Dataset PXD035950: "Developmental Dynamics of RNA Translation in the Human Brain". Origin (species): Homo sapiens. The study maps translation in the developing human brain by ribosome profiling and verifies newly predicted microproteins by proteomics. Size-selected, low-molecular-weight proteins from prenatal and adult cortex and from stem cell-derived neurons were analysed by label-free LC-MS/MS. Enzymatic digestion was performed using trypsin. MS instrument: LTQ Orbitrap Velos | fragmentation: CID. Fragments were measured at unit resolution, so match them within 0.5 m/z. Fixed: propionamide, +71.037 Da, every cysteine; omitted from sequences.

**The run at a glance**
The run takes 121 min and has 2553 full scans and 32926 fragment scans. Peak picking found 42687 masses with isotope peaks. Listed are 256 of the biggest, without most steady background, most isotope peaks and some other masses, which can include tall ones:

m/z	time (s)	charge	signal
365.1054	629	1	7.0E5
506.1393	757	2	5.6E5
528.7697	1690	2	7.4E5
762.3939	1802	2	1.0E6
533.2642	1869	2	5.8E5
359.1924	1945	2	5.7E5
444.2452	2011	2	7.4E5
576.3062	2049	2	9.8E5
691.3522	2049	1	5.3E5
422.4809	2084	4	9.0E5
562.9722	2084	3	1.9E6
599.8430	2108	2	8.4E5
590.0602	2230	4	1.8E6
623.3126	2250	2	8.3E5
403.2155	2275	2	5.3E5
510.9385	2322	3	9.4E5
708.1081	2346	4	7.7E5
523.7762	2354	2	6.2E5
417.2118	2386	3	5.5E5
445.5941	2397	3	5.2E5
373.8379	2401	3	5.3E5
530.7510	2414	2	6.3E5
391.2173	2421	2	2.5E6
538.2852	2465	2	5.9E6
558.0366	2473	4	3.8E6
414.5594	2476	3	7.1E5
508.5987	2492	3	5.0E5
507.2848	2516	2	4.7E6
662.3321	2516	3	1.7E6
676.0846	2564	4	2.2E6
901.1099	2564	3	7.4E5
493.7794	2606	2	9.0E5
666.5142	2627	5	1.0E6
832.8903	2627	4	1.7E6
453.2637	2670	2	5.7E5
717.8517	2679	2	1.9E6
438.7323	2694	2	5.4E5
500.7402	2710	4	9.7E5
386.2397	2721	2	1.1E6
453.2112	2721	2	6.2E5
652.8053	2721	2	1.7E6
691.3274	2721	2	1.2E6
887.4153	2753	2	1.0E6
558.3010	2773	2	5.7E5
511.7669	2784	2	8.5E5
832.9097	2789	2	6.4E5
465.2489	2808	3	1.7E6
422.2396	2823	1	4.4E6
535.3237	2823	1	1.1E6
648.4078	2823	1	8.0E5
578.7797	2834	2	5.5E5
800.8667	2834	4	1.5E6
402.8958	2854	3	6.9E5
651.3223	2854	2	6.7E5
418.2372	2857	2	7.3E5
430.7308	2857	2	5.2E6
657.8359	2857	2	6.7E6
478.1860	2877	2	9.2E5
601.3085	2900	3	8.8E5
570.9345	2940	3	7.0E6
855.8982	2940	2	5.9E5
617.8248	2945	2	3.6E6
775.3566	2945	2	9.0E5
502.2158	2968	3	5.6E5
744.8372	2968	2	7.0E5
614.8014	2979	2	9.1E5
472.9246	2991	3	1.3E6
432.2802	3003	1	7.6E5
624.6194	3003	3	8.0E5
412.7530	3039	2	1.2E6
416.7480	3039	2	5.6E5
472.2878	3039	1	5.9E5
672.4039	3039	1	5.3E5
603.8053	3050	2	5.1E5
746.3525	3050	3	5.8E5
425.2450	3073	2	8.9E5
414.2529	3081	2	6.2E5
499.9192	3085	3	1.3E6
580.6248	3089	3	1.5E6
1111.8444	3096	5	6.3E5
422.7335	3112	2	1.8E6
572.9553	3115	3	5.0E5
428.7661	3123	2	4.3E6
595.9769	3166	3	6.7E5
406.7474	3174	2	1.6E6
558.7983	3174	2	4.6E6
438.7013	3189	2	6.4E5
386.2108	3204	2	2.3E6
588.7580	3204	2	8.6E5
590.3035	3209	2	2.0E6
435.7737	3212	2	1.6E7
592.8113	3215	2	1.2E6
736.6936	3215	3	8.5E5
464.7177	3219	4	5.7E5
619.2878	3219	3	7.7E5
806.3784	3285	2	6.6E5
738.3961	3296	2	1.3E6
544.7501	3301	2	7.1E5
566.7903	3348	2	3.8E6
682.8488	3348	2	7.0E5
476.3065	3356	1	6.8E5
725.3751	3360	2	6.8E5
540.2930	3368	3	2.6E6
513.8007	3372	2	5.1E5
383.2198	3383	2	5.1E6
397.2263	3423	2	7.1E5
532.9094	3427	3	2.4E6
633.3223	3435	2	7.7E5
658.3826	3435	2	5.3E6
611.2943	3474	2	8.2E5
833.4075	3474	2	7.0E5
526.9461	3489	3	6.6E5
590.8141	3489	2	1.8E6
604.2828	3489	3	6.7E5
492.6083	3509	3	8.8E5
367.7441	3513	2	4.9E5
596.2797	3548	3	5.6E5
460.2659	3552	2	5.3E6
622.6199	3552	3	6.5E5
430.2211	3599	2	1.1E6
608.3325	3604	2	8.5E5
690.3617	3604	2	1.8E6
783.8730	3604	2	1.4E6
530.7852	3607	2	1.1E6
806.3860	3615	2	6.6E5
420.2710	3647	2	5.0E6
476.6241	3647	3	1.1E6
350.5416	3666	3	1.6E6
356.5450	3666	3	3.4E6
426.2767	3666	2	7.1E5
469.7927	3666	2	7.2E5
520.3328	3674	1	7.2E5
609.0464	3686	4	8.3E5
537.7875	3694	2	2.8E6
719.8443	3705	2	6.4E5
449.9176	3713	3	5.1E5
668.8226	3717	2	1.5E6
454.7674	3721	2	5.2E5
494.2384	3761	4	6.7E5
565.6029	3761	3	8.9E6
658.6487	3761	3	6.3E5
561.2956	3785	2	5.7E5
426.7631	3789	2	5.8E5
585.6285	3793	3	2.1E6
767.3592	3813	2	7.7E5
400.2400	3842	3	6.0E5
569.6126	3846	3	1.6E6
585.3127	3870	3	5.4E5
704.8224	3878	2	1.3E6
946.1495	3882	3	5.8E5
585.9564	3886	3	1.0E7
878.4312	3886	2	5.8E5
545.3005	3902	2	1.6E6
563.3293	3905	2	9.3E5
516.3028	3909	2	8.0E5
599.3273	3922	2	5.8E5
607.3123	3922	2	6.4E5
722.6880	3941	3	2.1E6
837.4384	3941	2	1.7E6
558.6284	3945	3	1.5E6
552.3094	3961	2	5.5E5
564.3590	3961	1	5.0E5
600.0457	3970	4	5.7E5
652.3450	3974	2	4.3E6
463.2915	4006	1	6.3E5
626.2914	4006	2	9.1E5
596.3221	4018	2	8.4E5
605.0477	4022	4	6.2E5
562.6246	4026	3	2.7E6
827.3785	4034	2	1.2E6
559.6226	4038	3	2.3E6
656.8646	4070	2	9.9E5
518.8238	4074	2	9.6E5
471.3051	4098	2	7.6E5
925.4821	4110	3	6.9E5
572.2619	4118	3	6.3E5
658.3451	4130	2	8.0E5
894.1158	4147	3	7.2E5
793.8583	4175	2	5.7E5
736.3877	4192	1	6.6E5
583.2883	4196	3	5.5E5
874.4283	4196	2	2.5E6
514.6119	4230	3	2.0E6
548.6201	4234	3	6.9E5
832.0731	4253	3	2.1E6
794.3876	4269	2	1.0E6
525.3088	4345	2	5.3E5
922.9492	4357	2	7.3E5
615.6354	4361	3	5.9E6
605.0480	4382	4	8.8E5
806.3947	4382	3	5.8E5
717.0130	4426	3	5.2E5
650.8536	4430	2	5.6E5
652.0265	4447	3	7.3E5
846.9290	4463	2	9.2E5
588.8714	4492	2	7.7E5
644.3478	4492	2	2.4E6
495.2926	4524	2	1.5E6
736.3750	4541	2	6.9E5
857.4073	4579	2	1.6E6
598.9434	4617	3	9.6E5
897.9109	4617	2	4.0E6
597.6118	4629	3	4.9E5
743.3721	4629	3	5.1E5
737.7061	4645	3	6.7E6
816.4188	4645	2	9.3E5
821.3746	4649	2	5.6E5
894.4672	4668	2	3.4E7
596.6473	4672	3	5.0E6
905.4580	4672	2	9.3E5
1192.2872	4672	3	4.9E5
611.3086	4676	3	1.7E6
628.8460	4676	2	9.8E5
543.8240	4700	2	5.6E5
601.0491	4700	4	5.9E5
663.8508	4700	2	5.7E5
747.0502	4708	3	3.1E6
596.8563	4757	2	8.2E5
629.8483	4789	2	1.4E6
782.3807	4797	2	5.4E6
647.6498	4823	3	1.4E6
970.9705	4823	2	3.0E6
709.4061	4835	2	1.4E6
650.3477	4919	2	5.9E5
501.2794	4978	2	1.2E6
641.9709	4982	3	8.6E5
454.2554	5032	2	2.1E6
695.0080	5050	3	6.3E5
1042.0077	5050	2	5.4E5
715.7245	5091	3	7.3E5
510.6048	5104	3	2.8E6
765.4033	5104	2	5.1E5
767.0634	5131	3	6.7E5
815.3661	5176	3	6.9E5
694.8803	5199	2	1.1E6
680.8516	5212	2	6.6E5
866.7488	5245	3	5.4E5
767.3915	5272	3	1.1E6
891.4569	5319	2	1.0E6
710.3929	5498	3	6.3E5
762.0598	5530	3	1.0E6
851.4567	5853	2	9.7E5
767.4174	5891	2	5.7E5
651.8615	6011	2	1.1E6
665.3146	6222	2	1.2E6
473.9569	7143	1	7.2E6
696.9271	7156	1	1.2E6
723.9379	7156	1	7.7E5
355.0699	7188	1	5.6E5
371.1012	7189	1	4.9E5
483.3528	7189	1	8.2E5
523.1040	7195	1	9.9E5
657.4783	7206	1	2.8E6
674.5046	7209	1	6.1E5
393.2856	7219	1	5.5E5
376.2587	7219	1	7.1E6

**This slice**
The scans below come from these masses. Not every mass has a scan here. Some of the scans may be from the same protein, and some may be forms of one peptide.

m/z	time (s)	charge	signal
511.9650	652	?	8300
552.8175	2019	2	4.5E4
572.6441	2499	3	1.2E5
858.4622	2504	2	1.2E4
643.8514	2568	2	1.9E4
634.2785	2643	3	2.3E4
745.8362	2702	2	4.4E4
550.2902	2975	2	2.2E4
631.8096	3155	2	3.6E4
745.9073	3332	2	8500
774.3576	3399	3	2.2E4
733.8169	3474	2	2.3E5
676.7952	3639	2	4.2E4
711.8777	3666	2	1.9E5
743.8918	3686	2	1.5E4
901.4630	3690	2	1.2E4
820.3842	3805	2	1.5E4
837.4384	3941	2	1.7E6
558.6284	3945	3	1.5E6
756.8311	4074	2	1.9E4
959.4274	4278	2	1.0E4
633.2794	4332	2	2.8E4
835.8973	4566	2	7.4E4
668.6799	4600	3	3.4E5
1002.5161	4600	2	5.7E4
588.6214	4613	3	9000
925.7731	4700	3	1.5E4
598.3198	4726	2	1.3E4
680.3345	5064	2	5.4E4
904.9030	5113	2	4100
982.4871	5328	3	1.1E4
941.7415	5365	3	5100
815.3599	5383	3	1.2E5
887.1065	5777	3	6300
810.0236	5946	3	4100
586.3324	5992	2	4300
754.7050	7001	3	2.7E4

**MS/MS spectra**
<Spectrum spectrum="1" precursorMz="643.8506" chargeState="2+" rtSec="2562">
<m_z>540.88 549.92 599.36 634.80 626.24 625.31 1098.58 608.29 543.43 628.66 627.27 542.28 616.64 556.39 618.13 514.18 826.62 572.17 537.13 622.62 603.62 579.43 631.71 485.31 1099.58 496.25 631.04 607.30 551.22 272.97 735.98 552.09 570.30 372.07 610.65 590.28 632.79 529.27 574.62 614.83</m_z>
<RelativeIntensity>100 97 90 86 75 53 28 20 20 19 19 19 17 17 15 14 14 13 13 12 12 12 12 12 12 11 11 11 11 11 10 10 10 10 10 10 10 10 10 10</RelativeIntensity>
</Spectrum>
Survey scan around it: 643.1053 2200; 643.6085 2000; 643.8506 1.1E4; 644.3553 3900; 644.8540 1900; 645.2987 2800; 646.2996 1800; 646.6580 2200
Peptide: ALVSGKPAESSAVA [0.99]
From: NADH dehydrogenase [ubiquinone] 1 alpha subcomplex subunit 7 (NDUFA7, O95182)
Annotated peaks:
549.92 b12²⁺
556.39 b6
599.36 b13²⁺ or y13-H2O²⁺
608.29 y13²⁺
634.80 precursor-H2O²⁺
1098.58 b12
1099.58 b12+i

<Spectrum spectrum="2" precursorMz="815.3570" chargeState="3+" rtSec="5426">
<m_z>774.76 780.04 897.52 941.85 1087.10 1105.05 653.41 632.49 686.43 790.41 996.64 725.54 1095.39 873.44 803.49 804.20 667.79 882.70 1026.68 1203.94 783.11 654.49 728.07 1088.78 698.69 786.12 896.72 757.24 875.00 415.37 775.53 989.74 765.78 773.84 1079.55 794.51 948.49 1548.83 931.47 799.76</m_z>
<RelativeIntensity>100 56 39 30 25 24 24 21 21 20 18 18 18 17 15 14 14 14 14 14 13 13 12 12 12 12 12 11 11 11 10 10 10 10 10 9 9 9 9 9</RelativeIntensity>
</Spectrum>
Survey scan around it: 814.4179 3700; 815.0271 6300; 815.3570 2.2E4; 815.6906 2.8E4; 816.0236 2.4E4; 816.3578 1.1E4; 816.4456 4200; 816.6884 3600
Peptide: VYINYYDM[+15.9949]NAAN[+0.9840]VGWNNSTFA [0.25]; VYINYYDM[+15.9949]NAANVGWNN[+0.9840]STFA [0.10]; VYINYYDM[+15.9949]NAANVGWN[+0.9840]NSTFA [0.10]; VYIN[+0.9840]YYDM[+15.9949]NAANVGWNNSTFA [0.05]
Localization is not certain.
From: Macrophage migration inhibitory factor (MIF, P14174), if the peptide is right
Annotated peaks (best match):
632.49 b10²⁺
653.41 b5 or y6
667.79 b11²⁺
725.54 b12²⁺
765.78 b13-H2O²⁺
774.76 b13²⁺
794.51 b14-H2O²⁺
803.49 b14²⁺
896.72 b15²⁺
931.47 b7
1095.39 b19-H2O²⁺
1548.83 b13

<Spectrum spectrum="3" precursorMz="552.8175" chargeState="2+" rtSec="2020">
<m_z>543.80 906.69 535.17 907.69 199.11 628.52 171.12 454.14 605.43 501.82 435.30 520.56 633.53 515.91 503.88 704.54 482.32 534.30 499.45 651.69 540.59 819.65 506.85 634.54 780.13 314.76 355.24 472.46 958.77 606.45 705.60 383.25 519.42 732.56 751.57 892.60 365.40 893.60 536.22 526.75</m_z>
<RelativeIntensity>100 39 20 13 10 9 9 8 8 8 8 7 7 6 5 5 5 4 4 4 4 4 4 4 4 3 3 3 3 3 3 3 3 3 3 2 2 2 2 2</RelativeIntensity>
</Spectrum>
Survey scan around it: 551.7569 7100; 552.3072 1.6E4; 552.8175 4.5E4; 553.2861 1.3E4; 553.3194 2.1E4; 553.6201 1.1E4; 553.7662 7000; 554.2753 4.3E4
Peptide: VVSSVNTVATK [0.99]
From: Gamma-synuclein (SNCG, O76070)
Annotated peaks:
171.12 a2
199.11 b2
355.24 b4-H2O
454.14 y9²⁺
472.46 b5
519.42 y5
543.80 precursor-H2O²⁺
633.53 y6
732.56 y7
819.65 y8
906.69 y9
907.69 y9+i
958.77 b10

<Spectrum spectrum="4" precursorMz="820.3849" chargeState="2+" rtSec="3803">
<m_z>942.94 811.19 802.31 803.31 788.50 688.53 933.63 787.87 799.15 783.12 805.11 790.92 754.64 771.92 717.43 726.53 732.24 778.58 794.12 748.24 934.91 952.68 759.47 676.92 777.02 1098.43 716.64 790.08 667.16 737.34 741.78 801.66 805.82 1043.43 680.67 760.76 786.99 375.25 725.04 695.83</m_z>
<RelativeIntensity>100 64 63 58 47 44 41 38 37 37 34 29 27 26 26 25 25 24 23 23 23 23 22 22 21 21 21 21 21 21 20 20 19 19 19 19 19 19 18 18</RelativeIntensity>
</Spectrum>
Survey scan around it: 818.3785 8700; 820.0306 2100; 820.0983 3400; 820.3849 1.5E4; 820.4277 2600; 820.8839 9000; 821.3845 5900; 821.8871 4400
Peptide: SNVASSAACSSASSLGLG [0.55]
From: Alpha-internexin (INA, Q16352), if the peptide is right
Annotated peaks:
688.53 b8
778.58 y9
811.19 precursor-H2O²⁺
952.68 y10

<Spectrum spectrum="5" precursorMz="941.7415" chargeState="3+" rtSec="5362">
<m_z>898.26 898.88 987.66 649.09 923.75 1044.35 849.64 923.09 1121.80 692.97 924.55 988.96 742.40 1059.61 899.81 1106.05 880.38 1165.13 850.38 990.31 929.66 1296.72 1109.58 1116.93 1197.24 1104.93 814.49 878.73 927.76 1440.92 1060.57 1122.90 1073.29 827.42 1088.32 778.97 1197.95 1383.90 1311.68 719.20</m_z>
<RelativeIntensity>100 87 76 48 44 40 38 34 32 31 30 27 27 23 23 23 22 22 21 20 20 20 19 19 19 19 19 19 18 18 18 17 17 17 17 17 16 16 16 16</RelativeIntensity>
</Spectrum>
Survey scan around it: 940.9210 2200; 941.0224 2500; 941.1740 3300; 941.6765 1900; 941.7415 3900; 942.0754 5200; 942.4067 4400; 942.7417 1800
Peptide: SEQSSMSIEFGQESPEQSLAM[+15.9949]DFSR [0.90]
From: Microtubule-associated protein 1B (MAP1B, P46821)
Annotated peaks:
649.09 y11²⁺
742.40 y6
849.64 y15²⁺
850.38 b8
923.09 y16²⁺
987.66 y17²⁺
1044.35 y18²⁺
1109.58 b10-NH3
1296.72 y11
1311.68 b12

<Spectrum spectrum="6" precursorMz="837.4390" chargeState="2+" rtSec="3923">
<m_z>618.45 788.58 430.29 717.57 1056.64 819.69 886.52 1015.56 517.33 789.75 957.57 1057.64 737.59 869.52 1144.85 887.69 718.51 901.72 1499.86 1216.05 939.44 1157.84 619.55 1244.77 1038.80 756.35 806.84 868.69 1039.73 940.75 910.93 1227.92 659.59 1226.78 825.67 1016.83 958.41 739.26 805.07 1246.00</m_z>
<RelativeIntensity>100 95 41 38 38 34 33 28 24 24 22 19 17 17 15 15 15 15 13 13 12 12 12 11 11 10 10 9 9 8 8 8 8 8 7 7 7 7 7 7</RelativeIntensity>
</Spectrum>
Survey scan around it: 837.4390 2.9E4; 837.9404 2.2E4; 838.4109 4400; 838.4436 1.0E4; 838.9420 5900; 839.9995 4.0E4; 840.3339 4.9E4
Peptide: TVEEAENIAVTSGVVR [0.99]
From: Gamma-synuclein (SNCG, O76070)
Annotated peaks:
430.29 y4
517.33 y5
618.45 y6
619.55 y6+i
659.59 b6
717.57 y7
718.51 y7+i
737.59 y14²⁺
756.35 b7-NH3
788.58 y8
789.75 y8+i
868.69 b8-H2O
869.52 b8-NH3
886.52 b8
887.69 b8+i
901.72 y9
939.44 b9-H2O
957.57 b9
958.41 b9+i
1015.56 y10
1038.80 b10-H2O
1039.73 b10-H2O+i
1056.64 b10
1057.64 b10+i
1144.85 y11
1157.84 b11
1226.78 b12-H2O
1244.77 b12
1499.86 b15

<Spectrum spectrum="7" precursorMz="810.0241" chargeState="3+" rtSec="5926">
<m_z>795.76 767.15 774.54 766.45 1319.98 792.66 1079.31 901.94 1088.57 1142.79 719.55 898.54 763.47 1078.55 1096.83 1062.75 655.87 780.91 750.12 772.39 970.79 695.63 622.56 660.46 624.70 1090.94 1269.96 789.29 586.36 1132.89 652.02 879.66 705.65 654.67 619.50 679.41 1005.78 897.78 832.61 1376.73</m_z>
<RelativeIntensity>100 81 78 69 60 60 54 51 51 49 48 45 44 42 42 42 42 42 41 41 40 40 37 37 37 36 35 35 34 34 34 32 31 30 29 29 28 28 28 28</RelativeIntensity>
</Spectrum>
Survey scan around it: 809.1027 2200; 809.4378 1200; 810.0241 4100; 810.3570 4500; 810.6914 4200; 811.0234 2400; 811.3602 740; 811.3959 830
Peptide: none found

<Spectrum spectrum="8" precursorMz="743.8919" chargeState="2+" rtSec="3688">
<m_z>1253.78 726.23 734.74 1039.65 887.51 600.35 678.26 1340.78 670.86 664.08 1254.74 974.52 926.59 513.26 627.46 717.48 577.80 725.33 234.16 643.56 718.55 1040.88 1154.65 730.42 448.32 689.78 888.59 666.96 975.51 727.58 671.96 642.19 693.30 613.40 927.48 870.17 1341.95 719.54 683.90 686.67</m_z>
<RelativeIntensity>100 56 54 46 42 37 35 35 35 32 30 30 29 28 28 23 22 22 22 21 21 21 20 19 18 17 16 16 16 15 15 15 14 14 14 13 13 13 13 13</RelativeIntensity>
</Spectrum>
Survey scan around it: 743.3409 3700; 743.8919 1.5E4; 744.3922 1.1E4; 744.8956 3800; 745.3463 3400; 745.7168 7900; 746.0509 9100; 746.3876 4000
Peptide: KLGDVSPTQIDVSQ [0.99]
From: Microtubule-associated protein 1B (MAP1B, P46821)
Annotated peaks:
234.16 y2
448.32 y4
513.26 b5
600.35 b6
627.46 b12²⁺
670.86 b13²⁺
734.74 precursor-H2O²⁺
887.51 y8
888.59 y8+i
926.59 b9
927.48 b9+i
974.52 y9
975.51 y9+i
1039.65 b10
1154.65 b11
1253.78 b12
1254.74 b12+i
1340.78 b13
1341.95 b13+i

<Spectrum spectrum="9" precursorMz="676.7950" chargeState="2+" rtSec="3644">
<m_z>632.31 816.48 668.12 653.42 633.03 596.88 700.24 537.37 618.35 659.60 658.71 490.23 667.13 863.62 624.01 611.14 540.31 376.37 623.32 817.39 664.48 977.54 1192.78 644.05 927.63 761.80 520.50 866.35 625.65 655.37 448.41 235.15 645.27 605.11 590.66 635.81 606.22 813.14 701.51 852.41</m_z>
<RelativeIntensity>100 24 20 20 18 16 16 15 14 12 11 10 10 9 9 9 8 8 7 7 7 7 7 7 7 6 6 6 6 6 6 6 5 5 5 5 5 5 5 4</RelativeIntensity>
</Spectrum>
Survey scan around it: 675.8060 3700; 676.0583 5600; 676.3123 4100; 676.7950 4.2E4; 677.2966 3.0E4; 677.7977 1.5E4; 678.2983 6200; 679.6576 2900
Peptide: VYINYYDM[+15.9949]NAA [0.99]
From: Macrophage migration inhibitory factor (MIF, P14174)
Annotated peaks:
235.15 a2
376.37 b3
490.23 b4
537.37 y5
653.42 b5
668.12 precursor-H2O²⁺
700.24 y6
816.48 b6
817.39 b6+i
863.62 y7
977.54 y8
1192.78 b9

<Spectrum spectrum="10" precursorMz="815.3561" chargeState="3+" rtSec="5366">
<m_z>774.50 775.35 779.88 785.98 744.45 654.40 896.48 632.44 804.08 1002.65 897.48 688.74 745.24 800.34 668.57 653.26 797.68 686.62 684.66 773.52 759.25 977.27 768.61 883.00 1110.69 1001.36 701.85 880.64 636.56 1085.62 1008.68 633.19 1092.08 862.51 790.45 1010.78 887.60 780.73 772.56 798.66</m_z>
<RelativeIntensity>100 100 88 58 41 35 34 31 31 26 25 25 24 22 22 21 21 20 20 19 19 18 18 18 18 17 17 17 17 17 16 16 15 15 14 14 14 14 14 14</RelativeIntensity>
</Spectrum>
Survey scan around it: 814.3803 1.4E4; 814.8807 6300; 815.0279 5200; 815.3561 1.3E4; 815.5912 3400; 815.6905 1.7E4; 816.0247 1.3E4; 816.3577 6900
Peptide: VYINYYDM[+15.9949]NAANVGWNN[+0.9840]STFA [0.15]; VYINYYDM[+15.9949]NAANVGWN[+0.9840]NSTFA [0.15]; VYIN[+0.9840]YYDM[+15.9949]NAANVGWNNSTFA [0.10]
Localization is not certain.
From: Macrophage migration inhibitory factor (MIF, P14174), if the peptide is right
Annotated peaks (best match):
632.44 b10²⁺
653.26 b5
654.40 y6
774.50 b13²⁺
1010.78 b17²⁺
1110.69 y10

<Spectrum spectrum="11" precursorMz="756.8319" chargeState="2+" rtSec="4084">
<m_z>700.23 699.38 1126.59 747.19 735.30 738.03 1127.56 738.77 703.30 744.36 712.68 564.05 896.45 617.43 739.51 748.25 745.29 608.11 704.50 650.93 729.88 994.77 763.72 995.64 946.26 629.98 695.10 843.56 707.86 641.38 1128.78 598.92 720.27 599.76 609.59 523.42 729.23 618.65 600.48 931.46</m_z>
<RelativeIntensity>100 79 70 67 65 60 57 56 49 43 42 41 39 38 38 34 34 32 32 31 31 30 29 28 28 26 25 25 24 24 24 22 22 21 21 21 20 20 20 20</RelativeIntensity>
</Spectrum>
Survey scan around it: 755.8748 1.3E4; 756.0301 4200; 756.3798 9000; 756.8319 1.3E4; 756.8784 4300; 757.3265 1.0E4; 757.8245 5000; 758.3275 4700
Peptide: M[+15.9949]NAANVGWNNSTFA [0.45]
From: Macrophage migration inhibitory factor (MIF, P14174), if the peptide is right
Annotated peaks:
600.48 b6-NH3
617.43 b6
843.56 b8-NH3
896.45 y8

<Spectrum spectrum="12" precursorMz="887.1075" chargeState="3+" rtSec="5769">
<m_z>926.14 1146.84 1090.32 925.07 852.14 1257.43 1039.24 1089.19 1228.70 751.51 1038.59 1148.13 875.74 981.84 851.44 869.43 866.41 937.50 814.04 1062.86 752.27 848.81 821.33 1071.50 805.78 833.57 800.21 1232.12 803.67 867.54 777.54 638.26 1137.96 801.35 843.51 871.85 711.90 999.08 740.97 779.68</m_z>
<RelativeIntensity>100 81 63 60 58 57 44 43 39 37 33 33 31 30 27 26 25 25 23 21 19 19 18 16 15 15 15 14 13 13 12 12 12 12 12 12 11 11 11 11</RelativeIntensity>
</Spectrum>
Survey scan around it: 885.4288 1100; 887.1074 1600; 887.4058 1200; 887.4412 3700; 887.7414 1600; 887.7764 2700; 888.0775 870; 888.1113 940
Peptide: FGYDTNLFTVVQGEM[+15.9949]RVPEEALK [0.99]
From: Centrosomal protein of 170 kDa (CEP170, Q5SW79)
Annotated peaks:
638.26 y11²⁺
751.51 y13²⁺
777.54 b14-H2O²⁺
925.07 y16²⁺
981.84 y17²⁺
1038.59 y18²⁺
1071.50 y9-NH3
1089.19 y19²⁺
1146.84 y20²⁺
1257.43 b22²⁺ or b11

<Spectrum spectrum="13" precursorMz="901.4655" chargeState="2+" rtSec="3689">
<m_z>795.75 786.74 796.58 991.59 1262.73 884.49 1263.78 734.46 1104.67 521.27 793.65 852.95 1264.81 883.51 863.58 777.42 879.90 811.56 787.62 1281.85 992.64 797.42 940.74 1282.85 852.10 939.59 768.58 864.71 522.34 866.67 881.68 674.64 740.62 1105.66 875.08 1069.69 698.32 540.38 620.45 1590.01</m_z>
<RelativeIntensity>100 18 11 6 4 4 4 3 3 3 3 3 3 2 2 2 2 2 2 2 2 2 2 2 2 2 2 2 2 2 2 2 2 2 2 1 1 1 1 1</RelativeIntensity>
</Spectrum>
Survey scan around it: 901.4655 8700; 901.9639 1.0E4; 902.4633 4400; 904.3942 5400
Peptide: VLPTEGTLQENVSEASK [0.99]
From: Reticulon-4 (RTN4, Q9NQC3)
Annotated peaks:
521.27 y5
540.38 b5
620.45 y6
734.46 y7
786.74 y15-H2O²⁺
793.65 b8-H2O
795.75 y15²⁺
811.56 b8
863.58 y8
864.71 y8+i
939.59 b9
991.59 y9
992.64 y9+i
1104.67 y10
1105.66 y10+i
1262.73 y12
1281.85 b12
1282.85 b12+i

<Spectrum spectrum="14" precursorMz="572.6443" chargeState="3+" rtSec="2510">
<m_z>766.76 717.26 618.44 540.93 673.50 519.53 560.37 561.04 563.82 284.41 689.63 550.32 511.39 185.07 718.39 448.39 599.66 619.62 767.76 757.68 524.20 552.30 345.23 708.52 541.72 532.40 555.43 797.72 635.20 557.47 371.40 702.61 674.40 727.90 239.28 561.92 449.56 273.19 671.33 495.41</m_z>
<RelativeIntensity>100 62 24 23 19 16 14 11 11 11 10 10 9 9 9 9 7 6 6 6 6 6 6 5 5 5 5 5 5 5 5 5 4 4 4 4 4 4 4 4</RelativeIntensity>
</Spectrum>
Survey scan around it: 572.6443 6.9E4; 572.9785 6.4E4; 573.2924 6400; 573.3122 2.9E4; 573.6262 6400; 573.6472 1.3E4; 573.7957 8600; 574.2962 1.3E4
Peptide: ALVSGKPAESSAVAATEK [0.90]
From: NADH dehydrogenase [ubiquinone] 1 alpha subcomplex subunit 7 (NDUFA7, O95182)
Annotated peaks:
185.07 b2
284.41 b3
371.40 b4
448.39 y4
519.53 y5
532.40 y11²⁺
540.93 b12-H2O²⁺
599.66 b13²⁺
618.44 y6
619.62 y6+i
635.20 b14²⁺
673.50 y14²⁺
689.63 y7
717.26 y15²⁺
766.76 y16²⁺

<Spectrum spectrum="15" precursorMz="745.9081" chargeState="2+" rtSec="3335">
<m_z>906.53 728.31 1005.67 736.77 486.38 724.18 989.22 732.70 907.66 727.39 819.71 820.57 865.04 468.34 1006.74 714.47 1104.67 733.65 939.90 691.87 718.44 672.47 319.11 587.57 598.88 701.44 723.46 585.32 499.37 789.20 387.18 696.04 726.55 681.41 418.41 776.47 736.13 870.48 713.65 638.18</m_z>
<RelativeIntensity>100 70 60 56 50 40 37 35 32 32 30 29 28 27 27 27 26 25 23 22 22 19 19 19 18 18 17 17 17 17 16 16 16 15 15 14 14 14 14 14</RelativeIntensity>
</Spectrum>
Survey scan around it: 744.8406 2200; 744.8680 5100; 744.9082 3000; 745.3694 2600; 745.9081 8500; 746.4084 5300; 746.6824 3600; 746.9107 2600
Compared with scan 3, this peptide measures about 386.18 Da heavier. Shared peaks include scan 3's y7, y8 and y9. Moved by the same mass: that scan's b2 to 585.32 (b6 here).
Peptide: VSEAVVSSVNTVATK [0.99]
From: Gamma-synuclein (SNCG, O76070)
Annotated peaks:
319.11 y3
387.18 b4
418.41 y4
468.34 b5-H2O
486.38 b5
585.32 b6
672.47 b7
714.47 y7-H2O
732.70 y7
736.77 precursor-H2O²⁺
819.71 y8
906.53 y9
907.66 y9+i
1005.67 y10
1006.74 y10+i
1104.67 y11

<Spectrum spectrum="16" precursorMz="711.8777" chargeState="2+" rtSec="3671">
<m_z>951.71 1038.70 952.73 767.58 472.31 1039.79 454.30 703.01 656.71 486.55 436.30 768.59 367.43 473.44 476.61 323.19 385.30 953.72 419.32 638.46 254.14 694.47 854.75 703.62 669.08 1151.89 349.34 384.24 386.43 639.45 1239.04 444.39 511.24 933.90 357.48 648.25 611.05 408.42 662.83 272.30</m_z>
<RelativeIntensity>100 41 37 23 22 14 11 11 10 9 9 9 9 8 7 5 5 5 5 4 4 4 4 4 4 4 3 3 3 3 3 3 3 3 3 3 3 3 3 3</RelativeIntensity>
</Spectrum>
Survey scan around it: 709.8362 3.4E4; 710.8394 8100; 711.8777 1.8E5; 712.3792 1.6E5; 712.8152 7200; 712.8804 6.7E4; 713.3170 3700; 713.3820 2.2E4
Peptide: SPSLSPSPPSPLEK [0.99]
From: Microtubule-associated protein 1B (MAP1B, P46821)
Annotated peaks:
254.14 b3-H2O
272.30 b3
357.48 a4
367.43 b4-H2O
385.30 b4
444.39 a5
454.30 b5-H2O
472.31 b5
473.44 b5+i
476.61 y9²⁺
486.55 y4
638.46 b7-H2O
656.71 b7
703.01 precursor-H2O²⁺
767.58 y7
768.59 y7+i
854.75 y8
951.71 y9
952.73 y9+i
1038.70 y10
1039.79 y10+i
1151.89 y11

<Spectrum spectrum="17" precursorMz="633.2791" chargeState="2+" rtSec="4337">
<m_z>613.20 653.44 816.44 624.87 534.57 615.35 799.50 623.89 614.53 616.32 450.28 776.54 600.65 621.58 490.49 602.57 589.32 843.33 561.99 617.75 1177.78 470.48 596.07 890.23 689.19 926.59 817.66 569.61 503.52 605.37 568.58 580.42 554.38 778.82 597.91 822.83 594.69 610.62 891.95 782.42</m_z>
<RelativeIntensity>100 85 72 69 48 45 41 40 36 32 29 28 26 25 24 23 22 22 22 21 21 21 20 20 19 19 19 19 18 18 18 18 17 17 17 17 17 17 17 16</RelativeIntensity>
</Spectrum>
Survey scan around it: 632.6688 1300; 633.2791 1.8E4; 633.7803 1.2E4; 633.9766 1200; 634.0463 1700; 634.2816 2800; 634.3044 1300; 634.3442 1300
Compared with scan 9, this peptide measures about 87.03 Da lighter. Shared peaks include that scan's b4, b5 and b6. Shifted by that mass: scan 9's y5 to 450.28 (y4 here), y6 to 613.20 (y5 here), y7 to 776.54 (y6 here), y8 to 890.23 (y7 here).
Peptide: VYINYYDMNA [0.60]
From: Macrophage migration inhibitory factor (MIF, P14174), if the peptide is right
Annotated peaks:
450.28 y4
490.49 b4
613.20 y5
623.89 precursor-H2O²⁺
653.44 b5
776.54 y6
799.50 b6-NH3
816.44 b6
890.23 y7

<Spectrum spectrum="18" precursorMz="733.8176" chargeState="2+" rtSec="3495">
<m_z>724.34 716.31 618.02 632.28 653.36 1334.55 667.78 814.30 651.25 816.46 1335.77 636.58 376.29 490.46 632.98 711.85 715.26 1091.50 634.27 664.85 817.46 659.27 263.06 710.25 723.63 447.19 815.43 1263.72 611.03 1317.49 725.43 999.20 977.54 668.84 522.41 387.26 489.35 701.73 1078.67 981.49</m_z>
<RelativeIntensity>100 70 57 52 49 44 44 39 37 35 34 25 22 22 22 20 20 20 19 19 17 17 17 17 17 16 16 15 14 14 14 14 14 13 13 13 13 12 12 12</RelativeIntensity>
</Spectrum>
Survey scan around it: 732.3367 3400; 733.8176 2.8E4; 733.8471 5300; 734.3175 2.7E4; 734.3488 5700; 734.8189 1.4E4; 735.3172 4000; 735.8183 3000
Relative to scan 9, this peptide measures about 114.05 Da heavier. The peaks in common include that scan's b3, b4, b5 and b6. Shifted by that mass: scan 9's y5 to 651.25 (y6 here), y6 to 814.30 (y7 here), y7 to 977.54 (y8 here), y8 to 1091.50 (y9 here).
Peptide: VYINYYDM[+15.9949]NAAN [0.99]
From: Macrophage migration inhibitory factor (MIF, P14174)
Annotated peaks:
263.06 b2
376.29 b3
490.46 b4
634.27 y6-NH3
651.25 y6
653.36 b5
724.34 precursor-H2O²⁺
814.30 y7
815.43 y7+i
816.46 b6
817.46 b6+i
977.54 y8
1091.50 y9
1317.49 b11-NH3
1334.55 b11

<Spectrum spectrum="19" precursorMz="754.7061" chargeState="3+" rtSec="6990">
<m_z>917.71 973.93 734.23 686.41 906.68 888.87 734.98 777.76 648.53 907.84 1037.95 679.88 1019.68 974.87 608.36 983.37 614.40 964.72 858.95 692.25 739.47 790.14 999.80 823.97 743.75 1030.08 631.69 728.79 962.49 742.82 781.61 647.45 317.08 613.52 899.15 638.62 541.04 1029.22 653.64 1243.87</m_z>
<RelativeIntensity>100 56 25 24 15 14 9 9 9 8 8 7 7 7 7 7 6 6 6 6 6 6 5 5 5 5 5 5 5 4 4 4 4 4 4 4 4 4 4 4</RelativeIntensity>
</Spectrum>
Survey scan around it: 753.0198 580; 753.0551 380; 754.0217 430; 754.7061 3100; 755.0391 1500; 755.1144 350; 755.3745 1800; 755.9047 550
Peptide: TSQIGESFEEILEETVISTK plus a sodium ion in place of a proton (+21.982 Da), site not determined [0.40]
From: Alpha-internexin (INA, Q16352), if the peptide is right
Annotated peaks:
613.52 b11-H2O²⁺
648.53 y6
743.75 b13²⁺
777.76 y7
888.87 y15²⁺
899.15 b16-H2O²⁺
906.68 y8
907.84 y8+i
973.93 y17²⁺
1019.68 y9
1037.95 y18²⁺

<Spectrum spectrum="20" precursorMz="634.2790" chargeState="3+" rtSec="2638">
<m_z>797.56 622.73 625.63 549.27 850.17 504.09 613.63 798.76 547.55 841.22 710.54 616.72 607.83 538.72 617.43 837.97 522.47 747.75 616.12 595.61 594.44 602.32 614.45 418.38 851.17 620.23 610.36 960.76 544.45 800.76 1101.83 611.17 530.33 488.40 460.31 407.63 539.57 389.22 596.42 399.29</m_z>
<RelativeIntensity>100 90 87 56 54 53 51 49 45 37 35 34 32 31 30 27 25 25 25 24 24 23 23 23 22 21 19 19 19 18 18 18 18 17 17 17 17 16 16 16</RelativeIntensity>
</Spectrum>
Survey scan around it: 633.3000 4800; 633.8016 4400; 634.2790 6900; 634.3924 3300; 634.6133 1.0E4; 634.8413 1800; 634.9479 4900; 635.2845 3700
Peptide: TTKS[+79.9663]PSDSGYSYETIGK [0.60]; TTKSPSDS[+79.9663]GYSYETIGK [0.15]; TTKSPS[+79.9663]DSGYSYETIGK [0.15]
Localization is not certain.
From: Microtubule-associated protein 1B (MAP1B, P46821)
Annotated peaks (best match):
399.29 b7²⁺ or y7²⁺
418.38 y4
504.09 b10-H3PO4²⁺
547.55 y5
595.61 b5
610.36 y11²⁺
710.54 y6
797.56 y7 or b7
800.76 b15-H3PO4²⁺
850.17 y15²⁺
960.76 y8

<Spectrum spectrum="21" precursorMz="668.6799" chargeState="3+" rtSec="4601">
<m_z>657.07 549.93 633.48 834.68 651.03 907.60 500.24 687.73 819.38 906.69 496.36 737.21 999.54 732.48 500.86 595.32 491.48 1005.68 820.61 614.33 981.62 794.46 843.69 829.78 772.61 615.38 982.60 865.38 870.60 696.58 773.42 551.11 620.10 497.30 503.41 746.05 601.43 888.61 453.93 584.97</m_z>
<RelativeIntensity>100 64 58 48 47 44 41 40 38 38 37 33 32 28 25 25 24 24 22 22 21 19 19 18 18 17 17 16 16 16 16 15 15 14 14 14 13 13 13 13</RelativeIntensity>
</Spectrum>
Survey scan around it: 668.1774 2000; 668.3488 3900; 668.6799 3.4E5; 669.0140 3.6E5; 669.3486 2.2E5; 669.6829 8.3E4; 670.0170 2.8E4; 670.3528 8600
Compared with scan 15, this peptide measures about 513.22 Da heavier. The peaks in common include scan 15's y7, y8, y9 and y10. Shifted by that mass: scan 15's b5 to 999.54 (b10 here).
Peptide: EQANAVSEAVVSSVNTVATK [0.90]
From: Gamma-synuclein (SNCG, O76070)
Annotated peaks:
453.93 y9²⁺
491.48 b10-H2O²⁺
496.36 b5-H2O
500.24 b10²⁺
503.41 y10²⁺
549.93 b11²⁺
595.32 b6-H2O
633.48 y6
696.58 y14²⁺
732.48 y7
746.05 y15²⁺
819.38 y8
834.68 b17-H2O²⁺
843.69 b17²⁺
888.61 y9-H2O
906.69 y9
981.62 b10-H2O
999.54 b10
1005.68 y10

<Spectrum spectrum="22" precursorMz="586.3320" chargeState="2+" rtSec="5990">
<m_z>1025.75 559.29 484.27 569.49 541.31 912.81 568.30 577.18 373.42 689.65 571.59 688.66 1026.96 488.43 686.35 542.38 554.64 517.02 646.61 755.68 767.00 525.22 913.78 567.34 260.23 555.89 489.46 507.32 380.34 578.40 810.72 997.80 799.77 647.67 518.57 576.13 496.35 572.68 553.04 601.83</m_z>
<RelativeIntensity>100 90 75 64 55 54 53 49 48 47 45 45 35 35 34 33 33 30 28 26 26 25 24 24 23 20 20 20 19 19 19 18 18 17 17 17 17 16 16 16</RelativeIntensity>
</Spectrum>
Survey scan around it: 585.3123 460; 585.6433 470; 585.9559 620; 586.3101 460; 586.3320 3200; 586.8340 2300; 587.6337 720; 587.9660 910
Peptide: LADLASDLLLQ [0.98]
From: Neurosecretory protein VGF (VGF, O15240)
Annotated peaks:
260.23 y2
373.42 y3
484.27 b5
571.59 b6
572.68 b6+i
577.18 precursor-H2O²⁺
686.35 b7
688.66 y6
799.77 b8
912.81 b9
913.78 b9+i
1025.75 b10

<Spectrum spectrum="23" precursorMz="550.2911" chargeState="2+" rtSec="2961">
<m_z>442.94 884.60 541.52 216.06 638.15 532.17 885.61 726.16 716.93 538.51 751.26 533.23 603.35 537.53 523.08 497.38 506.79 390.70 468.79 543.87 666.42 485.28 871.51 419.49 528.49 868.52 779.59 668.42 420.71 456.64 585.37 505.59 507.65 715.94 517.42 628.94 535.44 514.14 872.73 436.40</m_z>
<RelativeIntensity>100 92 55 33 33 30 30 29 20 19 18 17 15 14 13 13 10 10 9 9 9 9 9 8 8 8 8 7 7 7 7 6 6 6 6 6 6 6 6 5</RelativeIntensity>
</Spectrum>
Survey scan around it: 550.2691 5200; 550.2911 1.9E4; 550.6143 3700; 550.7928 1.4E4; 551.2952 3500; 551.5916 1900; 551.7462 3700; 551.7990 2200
Peptide: SQPALALDER [0.99]
From: Microtubule-associated protein 1B (MAP1B, P46821)
Annotated peaks:
216.06 b2
419.49 y3
442.94 y8²⁺
497.38 b5
506.79 y9²⁺
532.17 y4
541.52 precursor-H2O²⁺
585.37 y5-H2O
603.35 y5
779.59 b8-NH3
884.60 y8
885.61 y8+i

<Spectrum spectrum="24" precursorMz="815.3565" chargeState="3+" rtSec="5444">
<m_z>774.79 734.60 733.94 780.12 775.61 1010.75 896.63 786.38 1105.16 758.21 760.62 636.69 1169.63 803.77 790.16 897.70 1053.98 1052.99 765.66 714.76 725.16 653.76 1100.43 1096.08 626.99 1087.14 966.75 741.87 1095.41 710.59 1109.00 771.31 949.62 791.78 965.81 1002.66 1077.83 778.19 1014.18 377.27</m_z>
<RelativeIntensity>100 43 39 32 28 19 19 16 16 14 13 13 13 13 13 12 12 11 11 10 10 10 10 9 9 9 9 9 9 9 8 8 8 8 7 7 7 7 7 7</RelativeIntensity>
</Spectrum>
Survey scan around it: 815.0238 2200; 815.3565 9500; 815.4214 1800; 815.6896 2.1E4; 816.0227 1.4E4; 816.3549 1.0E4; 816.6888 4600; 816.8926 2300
Peptide: VYINYYDM[+15.9949]N[+0.9840]AANVGWNNSTFA [0.20]; VYIN[+0.9840]YYDM[+15.9949]NAANVGWNNSTFA [0.15]; VYINYYDM[+15.9949]NAAN[+0.9840]VGWNNSTFA [0.15]
Localization is not certain.
From: Macrophage migration inhibitory factor (MIF, P14174), if the peptide is right
Annotated peaks (best match):
636.69 b5-NH3 or y6-NH3
653.76 y6 or b5
774.79 b13²⁺
803.77 b14²⁺
896.63 y8
897.70 y8+i
1010.75 b17²⁺

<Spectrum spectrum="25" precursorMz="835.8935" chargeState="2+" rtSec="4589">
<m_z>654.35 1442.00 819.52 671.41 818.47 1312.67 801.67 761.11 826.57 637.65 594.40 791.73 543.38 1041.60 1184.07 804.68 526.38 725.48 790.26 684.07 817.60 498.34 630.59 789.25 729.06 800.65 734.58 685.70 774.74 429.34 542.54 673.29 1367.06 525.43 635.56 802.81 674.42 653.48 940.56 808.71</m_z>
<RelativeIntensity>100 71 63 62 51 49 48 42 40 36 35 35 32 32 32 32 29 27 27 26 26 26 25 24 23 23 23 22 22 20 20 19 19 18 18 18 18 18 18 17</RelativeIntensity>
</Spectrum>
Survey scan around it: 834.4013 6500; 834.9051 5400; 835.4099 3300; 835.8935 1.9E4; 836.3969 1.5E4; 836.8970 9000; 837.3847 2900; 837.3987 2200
Peptide: LGLGIDEDEVAAEEPN [0.40]
From: Heat shock protein HSP 90-beta (HSP90AB1, P08238), if the peptide is right
Annotated peaks:
630.59 y6
826.57 precursor-H2O²⁺
1041.60 b10
1312.67 b13
1442.00 b14

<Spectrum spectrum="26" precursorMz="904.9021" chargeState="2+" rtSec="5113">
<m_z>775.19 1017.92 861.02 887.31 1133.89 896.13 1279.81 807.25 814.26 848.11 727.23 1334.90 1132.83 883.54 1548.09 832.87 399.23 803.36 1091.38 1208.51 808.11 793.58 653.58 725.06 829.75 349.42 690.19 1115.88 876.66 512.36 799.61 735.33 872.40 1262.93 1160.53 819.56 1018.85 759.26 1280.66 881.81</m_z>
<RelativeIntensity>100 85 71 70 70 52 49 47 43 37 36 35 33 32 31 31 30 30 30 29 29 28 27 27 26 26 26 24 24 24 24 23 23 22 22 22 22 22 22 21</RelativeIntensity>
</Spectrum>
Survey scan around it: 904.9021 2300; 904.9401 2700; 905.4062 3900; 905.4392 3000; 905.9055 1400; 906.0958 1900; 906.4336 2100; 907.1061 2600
Peptide: unknown

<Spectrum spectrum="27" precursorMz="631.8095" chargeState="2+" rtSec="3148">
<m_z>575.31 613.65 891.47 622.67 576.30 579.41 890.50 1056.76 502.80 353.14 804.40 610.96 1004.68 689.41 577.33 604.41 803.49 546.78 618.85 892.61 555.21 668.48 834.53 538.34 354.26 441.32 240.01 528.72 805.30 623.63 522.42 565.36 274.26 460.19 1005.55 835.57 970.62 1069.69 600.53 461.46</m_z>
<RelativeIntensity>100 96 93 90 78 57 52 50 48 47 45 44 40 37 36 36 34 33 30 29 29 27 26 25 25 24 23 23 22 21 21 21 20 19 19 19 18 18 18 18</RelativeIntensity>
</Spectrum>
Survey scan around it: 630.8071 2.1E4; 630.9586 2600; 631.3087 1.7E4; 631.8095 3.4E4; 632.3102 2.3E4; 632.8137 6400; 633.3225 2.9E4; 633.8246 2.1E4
Peptide: TVEEAENIAVTS [0.70]
From: Gamma-synuclein (SNCG, O76070), if the peptide is right
Annotated peaks:
441.32 b4-H2O
604.41 y6
622.67 precursor-H2O²⁺
804.40 y8
805.30 y8+i
1056.76 b10

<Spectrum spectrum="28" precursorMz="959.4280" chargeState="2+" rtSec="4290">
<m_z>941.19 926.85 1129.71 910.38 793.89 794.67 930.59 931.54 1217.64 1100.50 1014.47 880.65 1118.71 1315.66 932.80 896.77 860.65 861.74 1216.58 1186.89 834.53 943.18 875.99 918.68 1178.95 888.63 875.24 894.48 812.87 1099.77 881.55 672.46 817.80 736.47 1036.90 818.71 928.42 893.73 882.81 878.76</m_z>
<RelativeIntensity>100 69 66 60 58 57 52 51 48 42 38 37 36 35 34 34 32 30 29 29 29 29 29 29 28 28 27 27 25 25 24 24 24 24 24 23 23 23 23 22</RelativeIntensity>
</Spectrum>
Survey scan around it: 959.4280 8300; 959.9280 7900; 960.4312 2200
Peptide: no confident match

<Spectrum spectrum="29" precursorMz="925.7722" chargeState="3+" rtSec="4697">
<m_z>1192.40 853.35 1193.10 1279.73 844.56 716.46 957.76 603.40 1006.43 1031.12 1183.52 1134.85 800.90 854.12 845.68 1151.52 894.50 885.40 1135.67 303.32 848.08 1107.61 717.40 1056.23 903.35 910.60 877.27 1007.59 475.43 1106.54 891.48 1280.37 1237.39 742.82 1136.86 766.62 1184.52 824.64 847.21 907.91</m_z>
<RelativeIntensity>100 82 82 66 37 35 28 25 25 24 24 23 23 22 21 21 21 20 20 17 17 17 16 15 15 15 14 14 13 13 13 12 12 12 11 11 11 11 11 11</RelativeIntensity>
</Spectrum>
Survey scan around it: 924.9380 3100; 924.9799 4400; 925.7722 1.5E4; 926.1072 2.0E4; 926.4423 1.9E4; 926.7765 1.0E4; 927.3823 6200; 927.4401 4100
Peptide: FACN[+0.9840]GTVIEHPEYGEVIQLQGDQR [0.60]; FACNGTVIEHPEYGEVIQ[+0.9840]LQGDQR [0.10]
Localization is not certain.
From: Eukaryotic translation initiation factor 1b (EIF1B, O60739) (or a close relative), if the peptide is right
Annotated peaks (best match):
303.32 y2
475.43 y4
603.40 y5
716.46 y6
717.40 y6+i
844.56 y7
845.68 y7+i
853.35 y22³⁺
885.40 y15²⁺
957.76 y8 or b17-H2O²⁺
1006.43 y17²⁺
1106.54 y19²⁺
1134.85 y20²⁺
1151.52 b20²⁺
1192.40 y21²⁺
1237.39 b22²⁺

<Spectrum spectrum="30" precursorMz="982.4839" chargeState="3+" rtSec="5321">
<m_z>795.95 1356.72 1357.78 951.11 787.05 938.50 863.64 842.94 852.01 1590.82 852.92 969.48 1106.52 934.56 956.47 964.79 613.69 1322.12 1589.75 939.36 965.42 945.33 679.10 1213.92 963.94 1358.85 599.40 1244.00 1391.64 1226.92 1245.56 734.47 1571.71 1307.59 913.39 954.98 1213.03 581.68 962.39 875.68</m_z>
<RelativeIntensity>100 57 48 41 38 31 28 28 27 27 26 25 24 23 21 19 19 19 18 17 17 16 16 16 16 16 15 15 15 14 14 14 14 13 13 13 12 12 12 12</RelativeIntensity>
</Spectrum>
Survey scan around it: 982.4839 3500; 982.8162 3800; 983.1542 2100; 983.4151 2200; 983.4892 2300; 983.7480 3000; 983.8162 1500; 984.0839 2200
Peptide: EHEYLGNLSTVLPTEGTLQENVSEASK [0.90]
From: Reticulon-4 (RTN4, Q9NQC3)
Annotated peaks:
679.10 b12²⁺
734.47 y7
852.01 y16²⁺
938.50 b8-H2O
939.36 b8-H2O+i
956.47 b8
969.48 b18-NH3²⁺ or b18-H2O²⁺
1106.52 b20²⁺
1213.03 b22²⁺
1245.56 y12-NH3
1356.72 b12 or b25²⁺
1391.64 y13
1589.75 y15

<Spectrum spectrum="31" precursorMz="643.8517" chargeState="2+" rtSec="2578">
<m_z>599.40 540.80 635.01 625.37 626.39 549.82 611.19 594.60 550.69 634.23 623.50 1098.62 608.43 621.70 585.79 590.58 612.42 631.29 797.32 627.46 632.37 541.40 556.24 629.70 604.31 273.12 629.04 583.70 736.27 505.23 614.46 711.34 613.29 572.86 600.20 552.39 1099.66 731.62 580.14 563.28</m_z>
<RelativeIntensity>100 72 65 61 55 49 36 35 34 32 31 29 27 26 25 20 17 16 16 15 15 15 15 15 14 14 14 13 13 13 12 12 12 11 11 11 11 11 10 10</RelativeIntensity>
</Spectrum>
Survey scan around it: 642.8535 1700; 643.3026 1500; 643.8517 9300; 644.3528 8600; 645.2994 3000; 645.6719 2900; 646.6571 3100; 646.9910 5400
Same precursor as scan 1 and at about the same time. Recurring here: that scan's b6, b12, b12²⁺ and y13²⁺.
Peptide: ALVSGKPAESSAVA [0.80]
From: NADH dehydrogenase [ubiquinone] 1 alpha subcomplex subunit 7 (NDUFA7, O95182), if the peptide is right
Annotated peaks:
549.82 b12²⁺
556.24 b6
563.28 y6
599.40 b13²⁺ or y13-H2O²⁺
608.43 y13²⁺
634.23 y7
635.01 precursor-H2O²⁺
1098.62 b12
1099.66 b12+i

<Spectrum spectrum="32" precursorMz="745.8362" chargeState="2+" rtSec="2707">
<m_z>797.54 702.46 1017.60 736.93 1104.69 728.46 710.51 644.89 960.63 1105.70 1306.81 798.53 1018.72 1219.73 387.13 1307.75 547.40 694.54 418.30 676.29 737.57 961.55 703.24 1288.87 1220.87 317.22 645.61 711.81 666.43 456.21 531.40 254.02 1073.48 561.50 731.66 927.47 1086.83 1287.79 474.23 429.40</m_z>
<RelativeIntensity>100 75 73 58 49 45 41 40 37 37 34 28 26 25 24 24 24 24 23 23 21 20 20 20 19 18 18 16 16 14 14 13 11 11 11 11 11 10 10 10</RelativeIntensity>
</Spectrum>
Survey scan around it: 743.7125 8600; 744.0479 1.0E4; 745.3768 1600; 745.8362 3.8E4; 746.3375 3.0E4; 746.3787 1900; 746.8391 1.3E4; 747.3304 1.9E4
Peptide: SPSDSGYSYETIGK [0.99]
From: Microtubule-associated protein 1B (MAP1B, P46821)
Annotated peaks:
317.22 y3
387.13 b4
418.30 y4
456.21 b5-H2O
474.23 b5
531.40 b6
547.40 y5
666.43 a7
676.29 b7-H2O
694.54 b7
702.46 y13²⁺
710.51 y6
736.93 precursor-H2O²⁺
797.54 y7
798.53 y7+i
960.63 y8
961.55 y8+i
1017.60 y9
1018.72 y9+i
1073.48 b10
1104.69 y10
1105.70 y10+i
1219.73 y11
1220.87 y11+i
1287.79 b12
1306.81 y12
1307.75 y12+i

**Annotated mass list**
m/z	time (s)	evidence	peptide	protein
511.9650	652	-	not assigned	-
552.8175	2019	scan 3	VVSSVNTVATK	SNCG
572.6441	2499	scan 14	ALVSGKPAESSAVAATEK	NDUFA7
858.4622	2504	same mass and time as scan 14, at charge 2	ALVSGKPAESSAVAATEK	NDUFA7
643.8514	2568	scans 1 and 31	ALVSGKPAESSAVA	NDUFA7
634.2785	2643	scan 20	TTKS[+79.9663]PSDSGYSYETIGK (site uncertain)	MAP1B
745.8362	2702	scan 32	SPSDSGYSYETIGK	MAP1B
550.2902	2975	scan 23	SQPALALDER	MAP1B
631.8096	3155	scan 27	TVEEAENIAVTS (uncertain)	SNCG, if the peptide is right
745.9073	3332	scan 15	VSEAVVSSVNTVATK	SNCG
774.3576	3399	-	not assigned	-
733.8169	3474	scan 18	VYINYYDM[+15.9949]NAAN	MIF
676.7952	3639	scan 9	VYINYYDM[+15.9949]NAA	MIF
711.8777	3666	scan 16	SPSLSPSPPSPLEK	MAP1B
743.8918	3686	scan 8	KLGDVSPTQIDVSQ	MAP1B
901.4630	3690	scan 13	VLPTEGTLQENVSEASK	RTN4
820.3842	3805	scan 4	SNVASSAACSSASSLGLG (uncertain)	INA, if the peptide is right
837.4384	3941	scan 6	TVEEAENIAVTSGVVR	SNCG
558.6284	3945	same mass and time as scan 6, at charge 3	TVEEAENIAVTSGVVR	SNCG
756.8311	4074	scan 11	M[+15.9949]NAANVGWNNSTFA (only a guess)	MIF, if the peptide is right
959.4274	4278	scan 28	not assigned	-
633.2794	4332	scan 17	VYINYYDMNA (uncertain)	MIF, if the peptide is right
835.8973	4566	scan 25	LGLGIDEDEVAAEEPN (only a guess)	HSP90AB1, if the peptide is right
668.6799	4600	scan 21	EQANAVSEAVVSSVNTVATK	SNCG
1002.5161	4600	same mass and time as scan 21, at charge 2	EQANAVSEAVVSSVNTVATK	SNCG
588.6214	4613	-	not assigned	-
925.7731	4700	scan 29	FACN[+0.9840]GTVIEHPEYGEVIQLQGDQR (uncertain)	EIF1B (or a close relative), if the peptide is right
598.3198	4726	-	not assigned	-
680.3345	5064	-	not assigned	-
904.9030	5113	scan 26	not assigned	-
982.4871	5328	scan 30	EHEYLGNLSTVLPTEGTLQENVSEASK	RTN4
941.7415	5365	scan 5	SEQSSMSIEFGQESPEQSLAM[+15.9949]DFSR	MAP1B
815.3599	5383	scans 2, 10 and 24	VYINYYDM[+15.9949]NAAN[+0.9840]VGWNNSTFA (only a guess)	MIF, if the peptide is right
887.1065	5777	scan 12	FGYDTNLFTVVQGEM[+15.9949]RVPEEALK	CEP170
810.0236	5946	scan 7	not assigned	-
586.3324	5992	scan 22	LADLASDLLLQ	VGF
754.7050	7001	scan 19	TSQIGESFEEILEETVISTK plus a sodium ion in place of a proton (+21.982 Da), site not determined (only a guess)	INA, if the peptide is right

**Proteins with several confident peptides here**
- Scans 1 and 14: 2 peptides of NADH dehydrogenase [ubiquinone] 1 alpha subcomplex subunit 7 (NDUFA7, O95182). These scans cover residues 75-92 of its 113 residues. Scan 31 may belong here too.
- Scans 3, 6, 15 and 21: 4 peptides of Gamma-synuclein (SNCG, O76070). These scans cover residues 61-96 of its 127 residues. Scan 27 may belong here too.
- Scans 5, 8, 16, 20, 23 and 32: 6 peptides of Microtubule-associated protein 1B (MAP1B, P46821). These scans cover residues 1256-1269, 1486-1509, 1640-1664 and 1912-1928 of its 2468 residues.
- Scans 9 and 18: 2 peptides of Macrophage migration inhibitory factor (MIF, P14174). These scans cover residues 95-106 of its 115 residues. Scans 2, 10, 11, 17 and 24 may belong here too.
- Scans 13 and 30: 2 peptides of Reticulon-4 (RTN4, Q9NQC3). These scans cover residues 248-274 of its 1192 residues.